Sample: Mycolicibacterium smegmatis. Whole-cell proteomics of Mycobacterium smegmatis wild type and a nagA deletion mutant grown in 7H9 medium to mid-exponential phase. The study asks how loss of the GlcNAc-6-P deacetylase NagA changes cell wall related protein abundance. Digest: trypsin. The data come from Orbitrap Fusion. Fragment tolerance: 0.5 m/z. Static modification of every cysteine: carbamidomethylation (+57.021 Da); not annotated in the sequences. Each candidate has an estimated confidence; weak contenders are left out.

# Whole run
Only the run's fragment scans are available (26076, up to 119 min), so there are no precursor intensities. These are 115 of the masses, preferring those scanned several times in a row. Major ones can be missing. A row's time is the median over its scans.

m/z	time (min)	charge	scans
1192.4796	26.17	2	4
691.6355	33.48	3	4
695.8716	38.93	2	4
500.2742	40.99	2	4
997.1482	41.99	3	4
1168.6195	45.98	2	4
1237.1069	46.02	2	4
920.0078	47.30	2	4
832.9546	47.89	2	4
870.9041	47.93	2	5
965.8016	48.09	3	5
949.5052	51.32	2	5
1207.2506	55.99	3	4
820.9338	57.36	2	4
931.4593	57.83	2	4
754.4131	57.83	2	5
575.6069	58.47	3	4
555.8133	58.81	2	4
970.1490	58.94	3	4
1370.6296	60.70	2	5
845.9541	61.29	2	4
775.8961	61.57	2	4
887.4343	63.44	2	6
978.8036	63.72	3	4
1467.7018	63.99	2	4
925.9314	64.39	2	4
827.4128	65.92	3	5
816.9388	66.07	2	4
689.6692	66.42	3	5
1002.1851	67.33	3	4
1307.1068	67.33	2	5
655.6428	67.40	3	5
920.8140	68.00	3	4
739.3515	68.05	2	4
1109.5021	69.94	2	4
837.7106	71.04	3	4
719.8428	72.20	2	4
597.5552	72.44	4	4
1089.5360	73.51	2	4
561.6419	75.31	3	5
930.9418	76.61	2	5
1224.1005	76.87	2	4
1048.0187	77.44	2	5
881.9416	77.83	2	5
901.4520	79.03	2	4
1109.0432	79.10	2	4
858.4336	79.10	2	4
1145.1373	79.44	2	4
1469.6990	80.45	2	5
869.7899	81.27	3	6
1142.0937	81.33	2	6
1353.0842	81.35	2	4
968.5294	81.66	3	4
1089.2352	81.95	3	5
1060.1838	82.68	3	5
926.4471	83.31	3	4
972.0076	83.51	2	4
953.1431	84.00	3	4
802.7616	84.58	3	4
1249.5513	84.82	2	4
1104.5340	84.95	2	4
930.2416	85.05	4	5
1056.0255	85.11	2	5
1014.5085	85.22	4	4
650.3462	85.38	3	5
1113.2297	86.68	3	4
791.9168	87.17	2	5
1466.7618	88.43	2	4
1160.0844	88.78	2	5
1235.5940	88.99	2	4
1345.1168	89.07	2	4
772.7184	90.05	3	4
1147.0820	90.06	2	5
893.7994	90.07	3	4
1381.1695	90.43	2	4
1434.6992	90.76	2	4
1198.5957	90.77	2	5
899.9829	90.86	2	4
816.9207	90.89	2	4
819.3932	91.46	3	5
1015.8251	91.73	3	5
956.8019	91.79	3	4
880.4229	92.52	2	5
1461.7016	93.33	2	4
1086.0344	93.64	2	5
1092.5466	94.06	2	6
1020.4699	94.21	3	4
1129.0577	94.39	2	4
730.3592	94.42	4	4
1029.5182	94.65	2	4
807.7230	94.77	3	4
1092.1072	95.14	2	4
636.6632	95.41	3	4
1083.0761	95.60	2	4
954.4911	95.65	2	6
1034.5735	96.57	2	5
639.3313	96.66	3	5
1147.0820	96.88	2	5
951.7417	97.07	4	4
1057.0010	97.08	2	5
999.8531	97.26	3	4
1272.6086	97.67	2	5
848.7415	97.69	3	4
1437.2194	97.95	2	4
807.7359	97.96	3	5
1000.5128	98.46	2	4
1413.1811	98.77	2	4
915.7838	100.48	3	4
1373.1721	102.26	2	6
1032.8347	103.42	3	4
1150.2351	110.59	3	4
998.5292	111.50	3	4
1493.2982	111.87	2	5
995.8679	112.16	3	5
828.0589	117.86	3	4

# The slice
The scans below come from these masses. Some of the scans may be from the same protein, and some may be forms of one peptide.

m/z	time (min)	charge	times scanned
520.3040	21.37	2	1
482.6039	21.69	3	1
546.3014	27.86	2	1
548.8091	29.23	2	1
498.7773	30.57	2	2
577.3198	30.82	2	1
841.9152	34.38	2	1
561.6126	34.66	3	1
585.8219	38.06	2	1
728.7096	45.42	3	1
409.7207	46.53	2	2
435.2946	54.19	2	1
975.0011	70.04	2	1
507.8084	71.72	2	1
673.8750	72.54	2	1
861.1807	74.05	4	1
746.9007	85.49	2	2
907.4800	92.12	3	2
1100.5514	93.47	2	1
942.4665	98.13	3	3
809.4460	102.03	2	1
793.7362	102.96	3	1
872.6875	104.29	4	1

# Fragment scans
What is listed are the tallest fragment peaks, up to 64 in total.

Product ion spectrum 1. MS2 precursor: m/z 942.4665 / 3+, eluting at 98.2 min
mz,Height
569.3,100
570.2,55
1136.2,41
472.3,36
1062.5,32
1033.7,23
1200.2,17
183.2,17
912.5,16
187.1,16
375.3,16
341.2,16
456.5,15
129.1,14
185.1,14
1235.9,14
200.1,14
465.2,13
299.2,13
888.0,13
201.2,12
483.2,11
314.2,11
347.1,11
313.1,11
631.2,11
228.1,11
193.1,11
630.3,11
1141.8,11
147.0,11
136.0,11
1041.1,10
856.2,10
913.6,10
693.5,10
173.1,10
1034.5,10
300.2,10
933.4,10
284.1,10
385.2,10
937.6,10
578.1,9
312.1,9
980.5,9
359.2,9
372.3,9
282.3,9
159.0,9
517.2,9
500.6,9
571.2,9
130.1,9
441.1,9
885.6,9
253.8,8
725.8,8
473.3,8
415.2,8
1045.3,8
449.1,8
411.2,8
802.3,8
Candidates, best first:
1. TSQMSIVDLGGGLGISYLPHDDPPPMK (tentative, 60%)
2. something unlisted (tentative, 40%)
Peak identities: 147.0 -> y1; 375.3 -> y3; 472.3 -> y4; 569.3 -> y5; 1033.7 -> y9; 129.1 -> y1-H2O; 299.2 -> b3-H2O; 631.2 -> b6-NH3; 1062.5 -> b21-H2O²⁺; 630.3 -> b13²⁺ or b6-H2O; 136.0 -> Imm-Y; 473.3 -> y4 13C; 1034.5 -> y9 13C

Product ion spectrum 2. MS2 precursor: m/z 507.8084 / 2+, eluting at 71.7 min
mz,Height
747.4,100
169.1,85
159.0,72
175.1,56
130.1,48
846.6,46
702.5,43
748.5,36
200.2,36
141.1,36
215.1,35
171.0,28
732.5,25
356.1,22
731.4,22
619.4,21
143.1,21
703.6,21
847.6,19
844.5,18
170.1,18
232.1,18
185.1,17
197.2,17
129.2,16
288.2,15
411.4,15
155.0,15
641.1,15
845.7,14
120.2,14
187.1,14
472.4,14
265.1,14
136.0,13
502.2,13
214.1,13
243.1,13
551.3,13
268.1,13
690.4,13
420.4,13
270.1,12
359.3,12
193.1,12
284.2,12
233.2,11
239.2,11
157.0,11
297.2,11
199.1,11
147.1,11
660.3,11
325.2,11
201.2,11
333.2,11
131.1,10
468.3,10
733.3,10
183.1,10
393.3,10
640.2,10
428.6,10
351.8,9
Candidates, best first:
1. APVGALLAFR (firm, 99%)
Peak identities: 175.1 -> y1; 393.3 -> y3; 619.4 -> y5; 690.4 -> y6; 747.4 -> y7; 846.6 -> y8; 472.4 -> y9²⁺; 169.1 -> b2; 268.1 -> b3; 325.2 -> b4; 141.1 -> a2; 297.2 -> a4; 748.5 -> y7 13C; 847.6 -> y8 13C

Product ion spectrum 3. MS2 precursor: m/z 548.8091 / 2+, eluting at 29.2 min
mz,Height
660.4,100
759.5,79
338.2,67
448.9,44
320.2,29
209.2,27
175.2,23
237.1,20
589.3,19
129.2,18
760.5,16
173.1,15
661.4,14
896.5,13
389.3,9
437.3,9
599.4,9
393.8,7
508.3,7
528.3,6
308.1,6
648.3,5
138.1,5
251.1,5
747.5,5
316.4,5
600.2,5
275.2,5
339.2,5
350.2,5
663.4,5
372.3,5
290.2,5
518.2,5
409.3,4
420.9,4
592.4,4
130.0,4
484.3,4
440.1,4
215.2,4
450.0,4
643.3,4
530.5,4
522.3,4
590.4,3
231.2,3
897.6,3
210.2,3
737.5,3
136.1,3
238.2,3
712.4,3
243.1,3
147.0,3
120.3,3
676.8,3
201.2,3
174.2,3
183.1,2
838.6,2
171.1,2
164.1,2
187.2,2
Candidates, best first:
1. SLHVAAETLR (firm, 99%)
Peak identities: 175.2 -> y1; 389.3 -> y3; 589.3 -> y5; 660.4 -> y6; 759.5 -> y7; 896.5 -> y8; 448.9 -> y8²⁺; 201.2 -> b2; 338.2 -> b3; 437.3 -> b4; 508.3 -> b5; 372.3 -> y3-NH3; 643.3 -> y6-NH3; 183.1 -> b2-H2O; 320.2 -> b3-H2O; 173.1 -> a2; 409.3 -> a4; 590.4 -> y5 13C; 661.4 -> y6 13C; 760.5 -> y7 13C; 897.6 -> y8 13C

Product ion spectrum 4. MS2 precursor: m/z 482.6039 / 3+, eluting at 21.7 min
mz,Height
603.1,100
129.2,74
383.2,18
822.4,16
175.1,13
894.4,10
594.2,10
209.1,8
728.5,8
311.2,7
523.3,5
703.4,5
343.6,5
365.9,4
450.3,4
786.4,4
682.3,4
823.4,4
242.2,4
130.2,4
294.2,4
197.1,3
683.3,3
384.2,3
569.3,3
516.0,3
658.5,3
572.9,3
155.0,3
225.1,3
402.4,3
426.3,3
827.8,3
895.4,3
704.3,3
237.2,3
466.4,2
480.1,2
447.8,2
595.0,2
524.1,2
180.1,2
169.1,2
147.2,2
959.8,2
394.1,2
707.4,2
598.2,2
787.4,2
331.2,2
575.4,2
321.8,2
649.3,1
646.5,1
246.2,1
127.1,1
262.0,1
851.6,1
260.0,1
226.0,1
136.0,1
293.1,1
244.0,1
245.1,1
Candidates, best first:
1. LKPGRPDLADHAR (firm, 99%)
Peak identities: 175.1 -> y1; 383.2 -> y3; 569.3 -> y5; 682.3 -> y6; 894.4 -> y8; 447.8 -> y8²⁺; 603.1 -> y11²⁺; 242.2 -> b2; 311.2 -> a3; 594.2 -> y11-H2O²⁺ or y11-NH3²⁺; 384.2 -> y3 13C; 895.4 -> y8 13C

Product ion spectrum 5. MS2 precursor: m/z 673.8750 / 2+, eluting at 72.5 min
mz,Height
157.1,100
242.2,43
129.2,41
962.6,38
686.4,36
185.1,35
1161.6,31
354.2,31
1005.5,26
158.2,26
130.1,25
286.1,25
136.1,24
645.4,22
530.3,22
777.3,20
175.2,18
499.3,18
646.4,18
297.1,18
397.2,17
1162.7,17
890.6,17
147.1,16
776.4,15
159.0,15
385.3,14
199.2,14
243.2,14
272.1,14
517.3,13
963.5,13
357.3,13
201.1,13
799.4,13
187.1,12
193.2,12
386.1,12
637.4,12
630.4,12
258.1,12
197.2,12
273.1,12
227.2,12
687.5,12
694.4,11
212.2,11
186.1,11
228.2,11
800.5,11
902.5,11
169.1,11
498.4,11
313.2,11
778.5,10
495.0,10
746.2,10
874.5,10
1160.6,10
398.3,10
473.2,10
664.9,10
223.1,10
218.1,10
Candidates, best first:
1. ADVVYLGVGQLGR (firm, 99%)
Peak identities: 175.2 -> y1; 473.2 -> y4; 686.4 -> y7; 962.6 -> y9; 1160.6 -> y11; 187.1 -> b2; 286.1 -> b3; 385.3 -> b4; 874.5 -> b9; 157.1 -> y1-H2O; 169.1 -> b2-H2O; 258.1 -> a3; 357.3 -> a4; 530.3 -> y5 or b5-H2O; 799.4 -> y8 or b8-H2O; 664.9 -> parent-H2O²⁺; 136.1 -> Imm-Y; 687.5 -> y7 13C; 963.5 -> y9 13C

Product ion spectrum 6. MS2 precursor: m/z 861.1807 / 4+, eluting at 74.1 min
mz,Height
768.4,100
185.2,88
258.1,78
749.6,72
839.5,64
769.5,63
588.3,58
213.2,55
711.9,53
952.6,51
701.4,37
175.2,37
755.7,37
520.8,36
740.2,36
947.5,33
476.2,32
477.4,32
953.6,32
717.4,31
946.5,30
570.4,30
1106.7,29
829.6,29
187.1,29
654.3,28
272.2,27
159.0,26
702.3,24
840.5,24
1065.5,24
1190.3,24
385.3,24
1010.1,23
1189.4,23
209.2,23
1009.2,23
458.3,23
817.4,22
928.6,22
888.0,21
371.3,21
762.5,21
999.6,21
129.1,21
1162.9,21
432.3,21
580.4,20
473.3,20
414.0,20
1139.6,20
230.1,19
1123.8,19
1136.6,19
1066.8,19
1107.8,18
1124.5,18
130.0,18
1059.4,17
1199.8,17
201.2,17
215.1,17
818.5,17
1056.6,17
Candidates, best first:
1. HAEELHHADVPDKPQSPDEIMLLAPNVWPR (firm, 99%)
Peak identities: 175.2 -> y1; 272.2 -> y2; 458.3 -> y3; 768.4 -> y6; 839.5 -> y7; 952.6 -> y8; 1065.5 -> y9; 209.2 -> b2; 580.4 -> b5; 717.4 -> b6; 520.8 -> b9²⁺; 1139.6 -> b10; 570.4 -> b10²⁺; 711.9 -> b19³⁺; 1123.8 -> b20²⁺; 749.6 -> b20³⁺; 1189.4 -> b21²⁺; 769.5 -> y6 13C; 840.5 -> y7 13C; 953.6 -> y8 13C

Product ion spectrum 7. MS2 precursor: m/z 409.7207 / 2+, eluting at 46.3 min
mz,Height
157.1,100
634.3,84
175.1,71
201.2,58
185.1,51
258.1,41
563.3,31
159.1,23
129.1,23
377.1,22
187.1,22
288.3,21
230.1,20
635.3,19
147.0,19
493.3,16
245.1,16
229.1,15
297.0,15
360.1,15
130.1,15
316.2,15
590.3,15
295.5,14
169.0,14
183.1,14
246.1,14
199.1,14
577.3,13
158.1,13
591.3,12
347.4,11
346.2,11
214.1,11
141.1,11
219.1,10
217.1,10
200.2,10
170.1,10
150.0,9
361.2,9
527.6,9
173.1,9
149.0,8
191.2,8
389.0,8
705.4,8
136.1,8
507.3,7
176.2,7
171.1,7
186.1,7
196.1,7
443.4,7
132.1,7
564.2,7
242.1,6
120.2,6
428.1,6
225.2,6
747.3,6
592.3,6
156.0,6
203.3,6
Candidates, best first:
1. ALAWMAR (firm, 99%)
Peak identities: 175.1 -> y1; 377.1 -> y3; 563.3 -> y4; 634.3 -> y5; 747.3 -> y6; 185.1 -> b2; 229.1 -> y2-NH3; 157.1 -> a2; 159.1 -> Imm-W; 564.2 -> y4 13C; 635.3 -> y5 13C

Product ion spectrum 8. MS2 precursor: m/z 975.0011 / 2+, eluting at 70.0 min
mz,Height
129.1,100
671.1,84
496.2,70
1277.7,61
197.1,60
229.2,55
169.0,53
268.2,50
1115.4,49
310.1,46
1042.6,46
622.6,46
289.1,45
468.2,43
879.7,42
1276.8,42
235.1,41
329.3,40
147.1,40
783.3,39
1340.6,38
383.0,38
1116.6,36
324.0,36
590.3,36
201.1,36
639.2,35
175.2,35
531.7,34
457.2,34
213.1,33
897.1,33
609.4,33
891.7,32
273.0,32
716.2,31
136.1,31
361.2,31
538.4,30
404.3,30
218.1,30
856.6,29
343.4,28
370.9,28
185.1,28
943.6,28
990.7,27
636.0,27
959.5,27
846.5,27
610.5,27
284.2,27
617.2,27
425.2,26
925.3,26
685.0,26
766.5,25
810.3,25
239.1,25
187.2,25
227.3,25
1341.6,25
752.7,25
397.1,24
Candidates, best first:
1. LDAPVIPHM[+15.9949]GWNVVDAAK (firm, 99%)
Peak identities: 147.1 -> y1; 218.1 -> y2; 289.1 -> y3; 404.3 -> y4; 959.5 -> y9; 1340.6 -> y12; 671.1 -> y12²⁺; 229.2 -> b2; 397.1 -> b4; 496.2 -> b5; 609.4 -> b6; 617.2 -> b11²⁺; 129.1 -> y1-H2O; 201.1 -> a2; 1341.6 -> y12 13C

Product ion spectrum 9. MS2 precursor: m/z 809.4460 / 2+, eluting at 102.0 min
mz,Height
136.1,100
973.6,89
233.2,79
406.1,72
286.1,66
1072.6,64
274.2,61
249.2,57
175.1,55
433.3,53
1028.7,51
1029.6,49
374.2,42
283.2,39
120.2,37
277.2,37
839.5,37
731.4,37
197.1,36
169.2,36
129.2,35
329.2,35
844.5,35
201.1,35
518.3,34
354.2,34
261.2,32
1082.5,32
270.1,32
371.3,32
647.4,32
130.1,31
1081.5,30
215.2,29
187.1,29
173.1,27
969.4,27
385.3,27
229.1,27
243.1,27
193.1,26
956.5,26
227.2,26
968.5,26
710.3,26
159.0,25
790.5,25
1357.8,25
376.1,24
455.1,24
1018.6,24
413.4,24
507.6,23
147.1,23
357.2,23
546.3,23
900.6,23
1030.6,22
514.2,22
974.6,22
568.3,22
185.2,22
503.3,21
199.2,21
Candidates, best first:
1. FLDGLVELTQQNLK (firm, 99%)
Peak identities: 147.1 -> y1; 374.2 -> y3; 731.4 -> y6; 844.5 -> y7; 973.6 -> y8; 1072.6 -> y9; 1357.8 -> y12; 261.2 -> b2; 376.1 -> b3; 433.3 -> b4; 546.3 -> b5; 129.2 -> y1-H2O; 357.2 -> y3-NH3; 956.5 -> y8-NH3; 243.1 -> b2-H2O; 233.2 -> a2; 518.3 -> a5; 974.6 -> y8 13C

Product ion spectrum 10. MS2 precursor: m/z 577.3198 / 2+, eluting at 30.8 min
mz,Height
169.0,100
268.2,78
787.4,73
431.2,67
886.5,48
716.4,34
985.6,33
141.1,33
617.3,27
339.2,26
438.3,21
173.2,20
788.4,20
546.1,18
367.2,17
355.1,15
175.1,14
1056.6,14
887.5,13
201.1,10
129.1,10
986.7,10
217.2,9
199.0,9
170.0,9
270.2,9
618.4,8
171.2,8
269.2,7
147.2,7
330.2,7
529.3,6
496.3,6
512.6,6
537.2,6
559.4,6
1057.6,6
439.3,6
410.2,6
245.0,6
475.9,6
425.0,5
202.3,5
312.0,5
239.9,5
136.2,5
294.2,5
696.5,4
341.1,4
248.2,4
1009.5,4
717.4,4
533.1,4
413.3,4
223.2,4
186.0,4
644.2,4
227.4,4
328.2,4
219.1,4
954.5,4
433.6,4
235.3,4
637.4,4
Candidates, best first:
1. PAVVAVADGQAR (firm, 99%)
Peak identities: 175.1 -> y1; 431.2 -> y4; 546.1 -> y5; 617.3 -> y6; 716.4 -> y7; 787.4 -> y8; 886.5 -> y9; 985.6 -> y10; 1056.6 -> y11; 169.0 -> b2; 268.2 -> b3; 367.2 -> b4; 438.3 -> b5; 537.2 -> b6; 413.3 -> y4-H2O; 529.3 -> y5-NH3; 141.1 -> a2; 339.2 -> a4; 439.3 -> b5 13C; 618.4 -> y6 13C; 717.4 -> y7 13C; 788.4 -> y8 13C; 887.5 -> y9 13C; 986.7 -> y10 13C; 1057.6 -> y11 13C

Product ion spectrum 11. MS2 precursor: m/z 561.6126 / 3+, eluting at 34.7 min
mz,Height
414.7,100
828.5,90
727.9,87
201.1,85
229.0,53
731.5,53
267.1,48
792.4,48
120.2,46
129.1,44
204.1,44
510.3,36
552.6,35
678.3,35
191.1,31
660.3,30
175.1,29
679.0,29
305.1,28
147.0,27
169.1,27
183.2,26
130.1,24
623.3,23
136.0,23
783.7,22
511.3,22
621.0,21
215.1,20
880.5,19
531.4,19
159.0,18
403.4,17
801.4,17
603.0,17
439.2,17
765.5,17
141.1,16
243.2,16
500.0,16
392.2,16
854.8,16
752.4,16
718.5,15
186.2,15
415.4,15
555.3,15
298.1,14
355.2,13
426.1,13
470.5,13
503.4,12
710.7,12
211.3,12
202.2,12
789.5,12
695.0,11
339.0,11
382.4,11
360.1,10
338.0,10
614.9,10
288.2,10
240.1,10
Candidates, best first:
1. VEVDSDRVEVYSTGK (firm, 99%)
Peak identities: 147.0 -> y1; 204.1 -> y2; 305.1 -> y3; 555.3 -> y5; 621.0 -> y11²⁺; 678.3 -> y12²⁺; 727.9 -> y13²⁺; 792.4 -> y14²⁺; 229.0 -> b2; 801.4 -> b7; 129.1 -> y1-H2O; 731.5 -> b13-H2O²⁺; 201.1 -> a2; 392.2 -> y4 or y7²⁺; 136.0 -> Imm-Y

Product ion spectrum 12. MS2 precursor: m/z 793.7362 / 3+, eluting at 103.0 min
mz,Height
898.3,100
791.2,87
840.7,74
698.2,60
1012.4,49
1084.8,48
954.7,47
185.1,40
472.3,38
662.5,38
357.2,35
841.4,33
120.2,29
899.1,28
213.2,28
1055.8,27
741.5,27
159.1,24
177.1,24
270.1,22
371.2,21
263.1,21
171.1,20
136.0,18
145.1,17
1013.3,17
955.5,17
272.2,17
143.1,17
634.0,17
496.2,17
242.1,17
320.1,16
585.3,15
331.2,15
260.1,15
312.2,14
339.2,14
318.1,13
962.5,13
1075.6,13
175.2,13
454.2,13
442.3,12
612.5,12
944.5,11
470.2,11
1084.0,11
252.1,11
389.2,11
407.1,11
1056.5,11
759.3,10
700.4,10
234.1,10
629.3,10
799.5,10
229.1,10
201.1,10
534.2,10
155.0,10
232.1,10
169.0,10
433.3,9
Candidates, best first:
1. DPGSDIDVWAGPVTLDELARPR (firm, 99%)
Peak identities: 175.2 -> y1; 272.2 -> y2; 612.5 -> y5; 741.5 -> y6; 634.0 -> y11²⁺; 662.5 -> y12²⁺; 442.3 -> y12³⁺; 698.2 -> y13²⁺; 791.2 -> y14²⁺; 840.7 -> y15²⁺; 898.3 -> y16²⁺; 954.7 -> y17²⁺; 1012.4 -> y18²⁺; 1055.8 -> y19²⁺; 213.2 -> b2; 270.1 -> b3; 357.2 -> b4; 472.3 -> b5; 585.3 -> b6; 700.4 -> b7; 799.5 -> b8; 1056.5 -> b10; 339.2 -> b4-H2O; 454.2 -> b5-H2O; 185.1 -> a2; 242.1 -> a3; 159.1 -> Imm-W

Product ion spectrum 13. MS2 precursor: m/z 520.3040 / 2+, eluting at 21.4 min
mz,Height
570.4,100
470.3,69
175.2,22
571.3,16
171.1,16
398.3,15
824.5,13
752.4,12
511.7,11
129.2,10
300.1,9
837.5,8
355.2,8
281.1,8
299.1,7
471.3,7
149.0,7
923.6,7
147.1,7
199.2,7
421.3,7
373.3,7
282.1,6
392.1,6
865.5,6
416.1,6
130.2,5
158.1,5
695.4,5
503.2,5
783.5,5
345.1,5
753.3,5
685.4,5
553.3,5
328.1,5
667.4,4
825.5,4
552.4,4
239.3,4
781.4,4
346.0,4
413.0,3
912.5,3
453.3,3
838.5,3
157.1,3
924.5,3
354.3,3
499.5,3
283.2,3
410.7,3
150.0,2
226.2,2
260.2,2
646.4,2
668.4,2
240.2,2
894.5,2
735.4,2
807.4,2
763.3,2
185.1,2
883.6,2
Candidates, best first:
1. EALRALPNR (tentative, 40%)
2. something unlisted (tentative, 60%)
Peak identities: 175.2 -> y1; 499.5 -> y4; 570.4 -> y5; 470.3 -> b4; 865.5 -> b8; 453.3 -> b4-NH3; 837.5 -> a8; 511.7 -> parent-H2O²⁺; 471.3 -> b4 13C; 571.3 -> y5 13C

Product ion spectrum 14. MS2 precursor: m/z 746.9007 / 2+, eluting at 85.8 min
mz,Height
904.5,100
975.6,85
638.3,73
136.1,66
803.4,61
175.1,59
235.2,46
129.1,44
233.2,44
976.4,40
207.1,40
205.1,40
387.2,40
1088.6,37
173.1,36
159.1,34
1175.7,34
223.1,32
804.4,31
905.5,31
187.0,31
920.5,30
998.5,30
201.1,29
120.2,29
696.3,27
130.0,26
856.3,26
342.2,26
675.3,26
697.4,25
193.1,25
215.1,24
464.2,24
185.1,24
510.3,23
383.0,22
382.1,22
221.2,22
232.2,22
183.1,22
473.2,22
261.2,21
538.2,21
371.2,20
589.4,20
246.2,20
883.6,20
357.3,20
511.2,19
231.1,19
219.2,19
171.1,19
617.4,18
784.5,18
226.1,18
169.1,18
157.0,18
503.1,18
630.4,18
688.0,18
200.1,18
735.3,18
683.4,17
Candidates, best first:
1. FGLSLATGAAMNAIR (firm, 99%)
Peak identities: 175.1 -> y1; 473.2 -> y4; 675.3 -> y6; 803.4 -> y8; 904.5 -> y9; 975.6 -> y10; 1088.6 -> y11; 1175.7 -> y12; 205.1 -> b2; 589.4 -> b6; 342.2 -> y3-NH3; 187.0 -> b2-H2O; 387.2 -> b4-H2O; 804.4 -> y8 13C; 905.5 -> y9 13C; 976.4 -> y10 13C

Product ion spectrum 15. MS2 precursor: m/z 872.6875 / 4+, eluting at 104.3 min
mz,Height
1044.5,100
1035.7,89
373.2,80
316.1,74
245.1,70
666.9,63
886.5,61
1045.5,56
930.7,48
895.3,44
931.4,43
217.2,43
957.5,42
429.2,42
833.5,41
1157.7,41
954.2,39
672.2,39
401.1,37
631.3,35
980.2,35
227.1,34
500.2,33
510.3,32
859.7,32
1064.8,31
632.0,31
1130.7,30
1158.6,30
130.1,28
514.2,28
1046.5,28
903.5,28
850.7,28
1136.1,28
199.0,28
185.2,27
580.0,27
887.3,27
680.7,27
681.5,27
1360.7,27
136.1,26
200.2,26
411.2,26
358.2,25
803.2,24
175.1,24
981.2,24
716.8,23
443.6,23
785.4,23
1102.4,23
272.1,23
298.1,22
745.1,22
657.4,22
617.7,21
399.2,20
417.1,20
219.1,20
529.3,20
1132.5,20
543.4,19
Candidates, best first:
1. EDALVTWATHHVPFIAAVEDGALSATQFHPEK (firm, 99%)
Peak identities: 373.2 -> y3; 510.3 -> y4; 657.4 -> y5; 785.4 -> y6; 957.5 -> y8; 1044.5 -> y9; 1157.7 -> y10; 850.7 -> y16²⁺; 1064.8 -> y20²⁺; 954.2 -> y26³⁺; 245.1 -> b2; 316.1 -> b3; 429.2 -> b4; 631.3 -> b11²⁺; 1360.7 -> b12; 803.2 -> b14²⁺; 859.7 -> b15²⁺; 895.3 -> b16²⁺; 930.7 -> b17²⁺; 980.2 -> b18²⁺; 1102.4 -> b20²⁺; 1130.7 -> b21²⁺; 130.1 -> y1-NH3; 227.1 -> b2-H2O; 298.1 -> b3-H2O; 411.2 -> b4-H2O; 1035.7 -> b19-H2O²⁺; 217.2 -> a2; 886.5 -> y7 or b8; 1045.5 -> y9 13C; 1158.6 -> y10 13C

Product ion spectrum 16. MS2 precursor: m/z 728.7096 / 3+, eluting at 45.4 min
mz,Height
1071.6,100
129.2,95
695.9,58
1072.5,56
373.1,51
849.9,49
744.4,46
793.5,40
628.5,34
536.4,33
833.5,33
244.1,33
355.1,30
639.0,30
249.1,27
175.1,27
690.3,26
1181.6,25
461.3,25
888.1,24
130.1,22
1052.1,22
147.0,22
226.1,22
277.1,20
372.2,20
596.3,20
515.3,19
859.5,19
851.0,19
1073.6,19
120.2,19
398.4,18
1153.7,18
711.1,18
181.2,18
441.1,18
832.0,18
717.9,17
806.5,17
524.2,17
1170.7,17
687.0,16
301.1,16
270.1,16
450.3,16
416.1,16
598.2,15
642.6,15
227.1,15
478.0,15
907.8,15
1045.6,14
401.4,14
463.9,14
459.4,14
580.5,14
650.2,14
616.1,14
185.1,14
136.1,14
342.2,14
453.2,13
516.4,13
Candidates, best first:
1. ENEILATDKVPDDIREQAK (firm, 99%)
Peak identities: 147.0 -> y1; 744.4 -> y6; 859.5 -> y7; 1071.6 -> y9; 536.4 -> y9²⁺; 1170.7 -> y10; 793.5 -> y14²⁺; 849.9 -> y15²⁺; 244.1 -> b2; 373.1 -> b3; 129.2 -> y1-H2O; 226.1 -> b2-H2O; 355.1 -> b3-H2O; 1072.5 -> y9 13C

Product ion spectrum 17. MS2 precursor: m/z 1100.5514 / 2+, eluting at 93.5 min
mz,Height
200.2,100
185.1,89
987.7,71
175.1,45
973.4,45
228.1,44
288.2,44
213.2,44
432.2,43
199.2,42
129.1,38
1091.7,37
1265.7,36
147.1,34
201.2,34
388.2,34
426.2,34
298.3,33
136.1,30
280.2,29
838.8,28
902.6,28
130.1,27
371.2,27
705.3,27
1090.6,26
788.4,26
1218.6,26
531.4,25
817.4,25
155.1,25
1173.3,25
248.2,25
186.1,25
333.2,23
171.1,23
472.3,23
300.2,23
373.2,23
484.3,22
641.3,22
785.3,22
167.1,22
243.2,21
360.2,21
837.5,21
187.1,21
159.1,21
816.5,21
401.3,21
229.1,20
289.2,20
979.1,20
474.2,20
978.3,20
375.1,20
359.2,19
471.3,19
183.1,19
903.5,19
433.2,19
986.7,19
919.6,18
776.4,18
Candidates, best first:
1. IIPSIQGGTFNVGMSSFTDTK (good, 90%)
Peak identities: 147.1 -> y1; 248.2 -> y2; 785.3 -> y7; 973.4 -> y9; 838.8 -> y16²⁺; 987.7 -> y19²⁺; 129.1 -> y1-H2O; 199.2 -> a2; 1091.7 -> parent-H2O²⁺

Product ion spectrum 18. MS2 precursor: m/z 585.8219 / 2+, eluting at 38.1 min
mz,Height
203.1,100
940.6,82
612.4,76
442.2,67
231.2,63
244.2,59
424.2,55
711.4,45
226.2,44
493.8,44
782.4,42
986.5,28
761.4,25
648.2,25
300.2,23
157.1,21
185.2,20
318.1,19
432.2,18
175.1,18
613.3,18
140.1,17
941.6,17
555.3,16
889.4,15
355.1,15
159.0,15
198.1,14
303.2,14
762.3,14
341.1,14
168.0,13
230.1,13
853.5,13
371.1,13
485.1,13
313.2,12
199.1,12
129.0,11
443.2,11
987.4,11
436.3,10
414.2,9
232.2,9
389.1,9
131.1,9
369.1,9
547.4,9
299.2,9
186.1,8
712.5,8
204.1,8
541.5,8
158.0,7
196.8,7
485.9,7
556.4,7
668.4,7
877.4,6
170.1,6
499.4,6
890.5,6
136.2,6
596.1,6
Candidates, best first:
1. TESAAVGLPTPK (firm, 99%)
Peak identities: 244.2 -> y2; 442.2 -> y4; 555.3 -> y5; 612.4 -> y6; 711.4 -> y7; 782.4 -> y8; 853.5 -> y9; 940.6 -> y10; 231.2 -> b2; 318.1 -> b3; 389.1 -> b4; 129.0 -> y1-H2O; 226.2 -> y2-H2O; 424.2 -> y4-H2O; 300.2 -> b3-H2O; 371.1 -> b4-H2O; 203.1 -> a2; 432.2 -> a5; 443.2 -> y4 13C; 556.4 -> y5 13C; 613.3 -> y6 13C; 712.5 -> y7 13C; 941.6 -> y10 13C

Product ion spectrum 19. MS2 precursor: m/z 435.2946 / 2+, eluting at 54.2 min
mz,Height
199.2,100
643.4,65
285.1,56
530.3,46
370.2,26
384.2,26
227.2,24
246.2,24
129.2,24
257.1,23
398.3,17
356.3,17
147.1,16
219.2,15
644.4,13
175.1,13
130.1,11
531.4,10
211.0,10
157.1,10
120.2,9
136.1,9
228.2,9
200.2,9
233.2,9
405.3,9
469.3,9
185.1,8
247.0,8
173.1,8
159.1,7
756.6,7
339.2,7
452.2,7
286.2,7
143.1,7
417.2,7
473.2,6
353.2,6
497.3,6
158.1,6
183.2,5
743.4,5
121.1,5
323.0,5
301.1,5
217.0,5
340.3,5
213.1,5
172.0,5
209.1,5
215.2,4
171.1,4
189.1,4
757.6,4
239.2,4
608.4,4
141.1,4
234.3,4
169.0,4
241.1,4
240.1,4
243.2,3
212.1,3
Candidates, best first:
1. LIIGGGLVK (firm, 99%)
Peak identities: 147.1 -> y1; 246.2 -> y2; 530.3 -> y6; 643.4 -> y7; 756.6 -> y8; 227.2 -> b2; 340.3 -> b3; 129.2 -> y1-H2O; 398.3 -> y4-H2O; 209.1 -> b2-H2O; 199.2 -> a2; 531.4 -> y6 13C; 644.4 -> y7 13C; 757.6 -> y8 13C

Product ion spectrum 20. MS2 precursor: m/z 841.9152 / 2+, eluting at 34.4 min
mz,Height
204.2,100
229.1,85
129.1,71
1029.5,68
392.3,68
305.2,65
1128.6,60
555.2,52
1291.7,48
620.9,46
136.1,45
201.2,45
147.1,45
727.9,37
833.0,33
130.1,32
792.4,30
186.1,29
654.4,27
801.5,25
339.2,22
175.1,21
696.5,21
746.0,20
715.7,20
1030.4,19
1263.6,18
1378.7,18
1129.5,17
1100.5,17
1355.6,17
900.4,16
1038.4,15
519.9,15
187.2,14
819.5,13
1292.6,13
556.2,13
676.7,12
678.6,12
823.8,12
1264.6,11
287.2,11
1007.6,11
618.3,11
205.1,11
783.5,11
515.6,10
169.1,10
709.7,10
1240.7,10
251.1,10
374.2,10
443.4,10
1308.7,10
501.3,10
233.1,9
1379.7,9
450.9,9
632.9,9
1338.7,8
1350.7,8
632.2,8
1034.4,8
The same neutral mass as scan 11, in a different charge state and at about the same time. Shared peaks include that scan's y1, y2, y3, y5, y11²⁺, y12²⁺, y13²⁺ and y14²⁺.
Candidates, best first:
1. VEVDSDRVEVYSTGK (firm, 99%)
Peak identities: 147.1 -> y1; 204.2 -> y2; 305.2 -> y3; 392.3 -> y4; 555.2 -> y5; 654.4 -> y6; 783.5 -> y7; 519.9 -> y9²⁺; 1240.7 -> y11; 620.9 -> y11²⁺; 1355.6 -> y12; 678.6 -> y12²⁺; 727.9 -> y13²⁺; 792.4 -> y14²⁺; 229.1 -> b2; 443.4 -> b4; 801.5 -> b7; 900.4 -> b8; 450.9 -> b8²⁺; 1029.5 -> b9; 1128.6 -> b10; 1291.7 -> b11; 1378.7 -> b12; 129.1 -> y1-H2O; 287.2 -> y3-H2O; 374.2 -> y4-H2O; 1338.7 -> y12-NH3; 201.2 -> a2; 1350.7 -> a12; 833.0 -> parent-H2O²⁺; 136.1 -> Imm-Y; 556.2 -> y5 13C; 1030.4 -> b9 13C; 1129.5 -> b10 13C; 1292.6 -> b11 13C; 1379.7 -> b12 13C

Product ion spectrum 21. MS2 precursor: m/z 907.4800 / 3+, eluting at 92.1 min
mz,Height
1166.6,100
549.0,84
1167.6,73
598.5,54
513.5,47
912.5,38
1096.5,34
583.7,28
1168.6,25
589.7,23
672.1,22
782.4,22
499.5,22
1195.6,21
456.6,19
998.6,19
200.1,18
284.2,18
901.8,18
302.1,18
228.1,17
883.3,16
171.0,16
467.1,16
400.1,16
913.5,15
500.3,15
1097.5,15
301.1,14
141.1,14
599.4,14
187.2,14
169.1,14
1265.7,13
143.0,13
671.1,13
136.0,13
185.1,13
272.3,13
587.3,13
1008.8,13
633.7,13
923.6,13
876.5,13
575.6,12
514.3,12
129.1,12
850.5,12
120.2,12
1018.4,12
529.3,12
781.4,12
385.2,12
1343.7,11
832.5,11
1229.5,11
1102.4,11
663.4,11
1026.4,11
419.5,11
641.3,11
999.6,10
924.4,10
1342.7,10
Candidates, best first:
1. TRPADADGAGIAVFLVPADTPGVEVGPK (firm, 99%)
Peak identities: 301.1 -> y3; 400.1 -> y4; 529.3 -> y5; 782.4 -> y8; 883.3 -> y9; 998.6 -> y10; 1166.6 -> y12; 583.7 -> y12²⁺; 1265.7 -> y13; 912.5 -> b10; 513.5 -> b11²⁺; 549.0 -> b12²⁺; 1195.6 -> b13; 598.5 -> b13²⁺; 1342.7 -> b14; 672.1 -> b14²⁺; 1018.4 -> b21²⁺; 129.1 -> y1-H2O; 284.2 -> y3-NH3; 1096.5 -> b12 or b23²⁺; 901.8 -> parent-H2O³⁺; 120.2 -> Imm-F; 913.5 -> b10 13C; 999.6 -> y10 13C; 1167.6 -> y12 13C

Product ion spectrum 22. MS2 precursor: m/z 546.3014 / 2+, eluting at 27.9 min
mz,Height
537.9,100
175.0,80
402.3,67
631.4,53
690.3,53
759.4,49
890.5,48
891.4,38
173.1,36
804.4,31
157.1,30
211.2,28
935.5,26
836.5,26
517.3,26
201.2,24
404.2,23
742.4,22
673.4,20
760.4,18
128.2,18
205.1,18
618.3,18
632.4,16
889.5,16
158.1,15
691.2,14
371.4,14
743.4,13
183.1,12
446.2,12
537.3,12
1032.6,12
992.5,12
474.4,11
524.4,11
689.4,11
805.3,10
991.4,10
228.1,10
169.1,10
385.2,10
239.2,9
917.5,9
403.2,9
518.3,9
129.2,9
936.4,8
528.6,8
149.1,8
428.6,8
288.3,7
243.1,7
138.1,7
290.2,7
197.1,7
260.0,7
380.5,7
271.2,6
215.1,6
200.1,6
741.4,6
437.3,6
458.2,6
Candidates, best first:
1. RVFATDNLR (firm, 99%)
Peak identities: 175.0 -> y1; 288.3 -> y2; 402.3 -> y3; 517.3 -> y4; 618.3 -> y5; 689.4 -> y6; 836.5 -> y7; 935.5 -> y8; 403.2 -> b3; 690.3 -> b6; 804.4 -> b7; 917.5 -> b8; 157.1 -> y1-H2O; 271.2 -> y2-NH3; 239.2 -> b2-NH3; 673.4 -> b6-NH3; 228.1 -> a2; 889.5 -> a8; 385.2 -> b3-H2O or y3-NH3; 537.3 -> parent-H2O²⁺; 518.3 -> y4 13C; 691.2 -> b6 13C; 805.3 -> b7 13C; 936.4 -> y8 13C

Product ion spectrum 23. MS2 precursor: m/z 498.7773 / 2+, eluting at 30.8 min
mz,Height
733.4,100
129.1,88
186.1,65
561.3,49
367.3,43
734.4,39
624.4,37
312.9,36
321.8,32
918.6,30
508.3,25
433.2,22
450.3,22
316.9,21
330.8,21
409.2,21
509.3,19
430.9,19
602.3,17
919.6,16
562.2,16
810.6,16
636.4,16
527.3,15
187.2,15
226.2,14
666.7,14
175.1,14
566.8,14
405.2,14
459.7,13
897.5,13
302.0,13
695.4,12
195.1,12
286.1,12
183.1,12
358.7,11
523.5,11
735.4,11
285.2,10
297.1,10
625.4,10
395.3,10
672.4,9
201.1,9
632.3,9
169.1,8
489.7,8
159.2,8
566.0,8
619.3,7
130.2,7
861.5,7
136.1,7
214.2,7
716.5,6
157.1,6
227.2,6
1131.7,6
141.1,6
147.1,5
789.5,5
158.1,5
Candidates, best first:
1. VSDAPPALAR (firm, 99%)
Peak identities: 175.1 -> y1; 527.3 -> y5; 624.4 -> y6; 312.9 -> y6²⁺; 695.4 -> y7; 810.6 -> y8; 897.5 -> y9; 302.0 -> b3; 157.1 -> y1-H2O; 169.1 -> b2-H2O; 733.4 -> b8-H2O; 159.2 -> a2; 489.7 -> parent-H2O²⁺; 625.4 -> y6 13C; 734.4 -> b8-H2O 13C

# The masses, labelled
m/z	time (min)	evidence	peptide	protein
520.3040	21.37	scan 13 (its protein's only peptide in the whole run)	EALRALPNR (only a guess)	Oxidoreductase molybdopterin binding domain, putative (A0R682), if the peptide is right (rests on one peptide)
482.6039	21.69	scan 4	LKPGRPDLADHAR	Metallo-beta-lactamase superfamily protein (A0R555)
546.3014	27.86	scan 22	RVFATDNLR	lysA
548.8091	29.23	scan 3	SLHVAAETLR	HAD-superfamily hydrolase, subfamily IIA (I7GAE4)
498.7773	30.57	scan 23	VSDAPPALAR	lysA
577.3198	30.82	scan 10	PAVVAVADGQAR	lysA
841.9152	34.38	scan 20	VEVDSDRVEVYSTGK	HAD-superfamily hydrolase, subfamily IIA (I7GAE4)
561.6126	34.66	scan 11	VEVDSDRVEVYSTGK	HAD-superfamily hydrolase, subfamily IIA (I7GAE4)
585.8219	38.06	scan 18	TESAAVGLPTPK	lysA
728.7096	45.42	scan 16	ENEILATDKVPDDIREQAK	Acyl-CoA dehydrogenase (A0QUH1)
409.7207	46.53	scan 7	ALAWMAR	murF
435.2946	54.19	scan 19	LIIGGGLVK	Acyl-CoA dehydrogenase (A0QUH1)
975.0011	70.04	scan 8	LDAPVIPHM[+15.9949]GWNVVDAAK	hisH
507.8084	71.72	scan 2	APVGALLAFR	CalU12 protein (A0R229)
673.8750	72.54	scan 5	ADVVYLGVGQLGR	Metallo-beta-lactamase superfamily protein (A0R555)
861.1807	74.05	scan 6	HAEELHHADVPDKPQSPDEIMLLAPNVWPR	lysA
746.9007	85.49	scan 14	FGLSLATGAAMNAIR	lysA
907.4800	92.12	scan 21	TRPADADGAGIAVFLVPADTPGVEVGPK	Acyl-CoA dehydrogenase (A0QUH1)
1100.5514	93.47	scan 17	IIPSIQGGTFNVGMSSFTDTK	ABC-type amino acid transport system, secreted component (A0QXB0)
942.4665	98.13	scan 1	TSQMSIVDLGGGLGISYLPHDDPPPMK (uncertain)	lysA, if the peptide is right
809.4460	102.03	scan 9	FLDGLVELTQQNLK	xypA
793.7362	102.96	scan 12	DPGSDIDVWAGPVTLDELARPR	murF
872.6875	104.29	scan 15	EDALVTWATHHVPFIAAVEDGALSATQFHPEK	hisH

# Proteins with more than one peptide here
- Scans 3, 11 and 20: 2 peptides of HAD-superfamily hydrolase, subfamily IIA (MSMEI_3664, I7GAE4). These scans cover residues 256-265 and 274-288 of its 342 residues.
- Scans 4 and 5: 2 peptides of Metallo-beta-lactamase superfamily protein (MSMEG_6071, A0R555). These scans cover residues 3-15 and 215-227 of its 314 residues.
- Scans 6, 10, 14, 18, 22 and 23: 6 peptides of Diaminopimelate decarboxylase (lysA, Q9X5M1). These scans cover residues 10-39, 208-231, 310-321, 385-394 and 444-455 of its 474 residues. Scan 1 may belong here too.
- Scans 7 and 12: 2 peptides of UDP-N-acetylmuramoyl-tripeptide--D-alanyl-D-alanine ligase (murF, I7FPE5). These scans cover residues 270-291 and 377-383 of its 509 residues.
- Scans 8 and 15: 2 peptides of Imidazole glycerol phosphate synthase subunit HisH (hisH, I7FDK3). These scans cover residues 112-129 and 158-189 of its 205 residues.
- Scans 16, 19 and 21: 3 peptides of Acyl-CoA dehydrogenase (MSMEG_2205, A0QUH1). These scans cover residues 38-56, 182-209 and 383-391 of its 397 residues.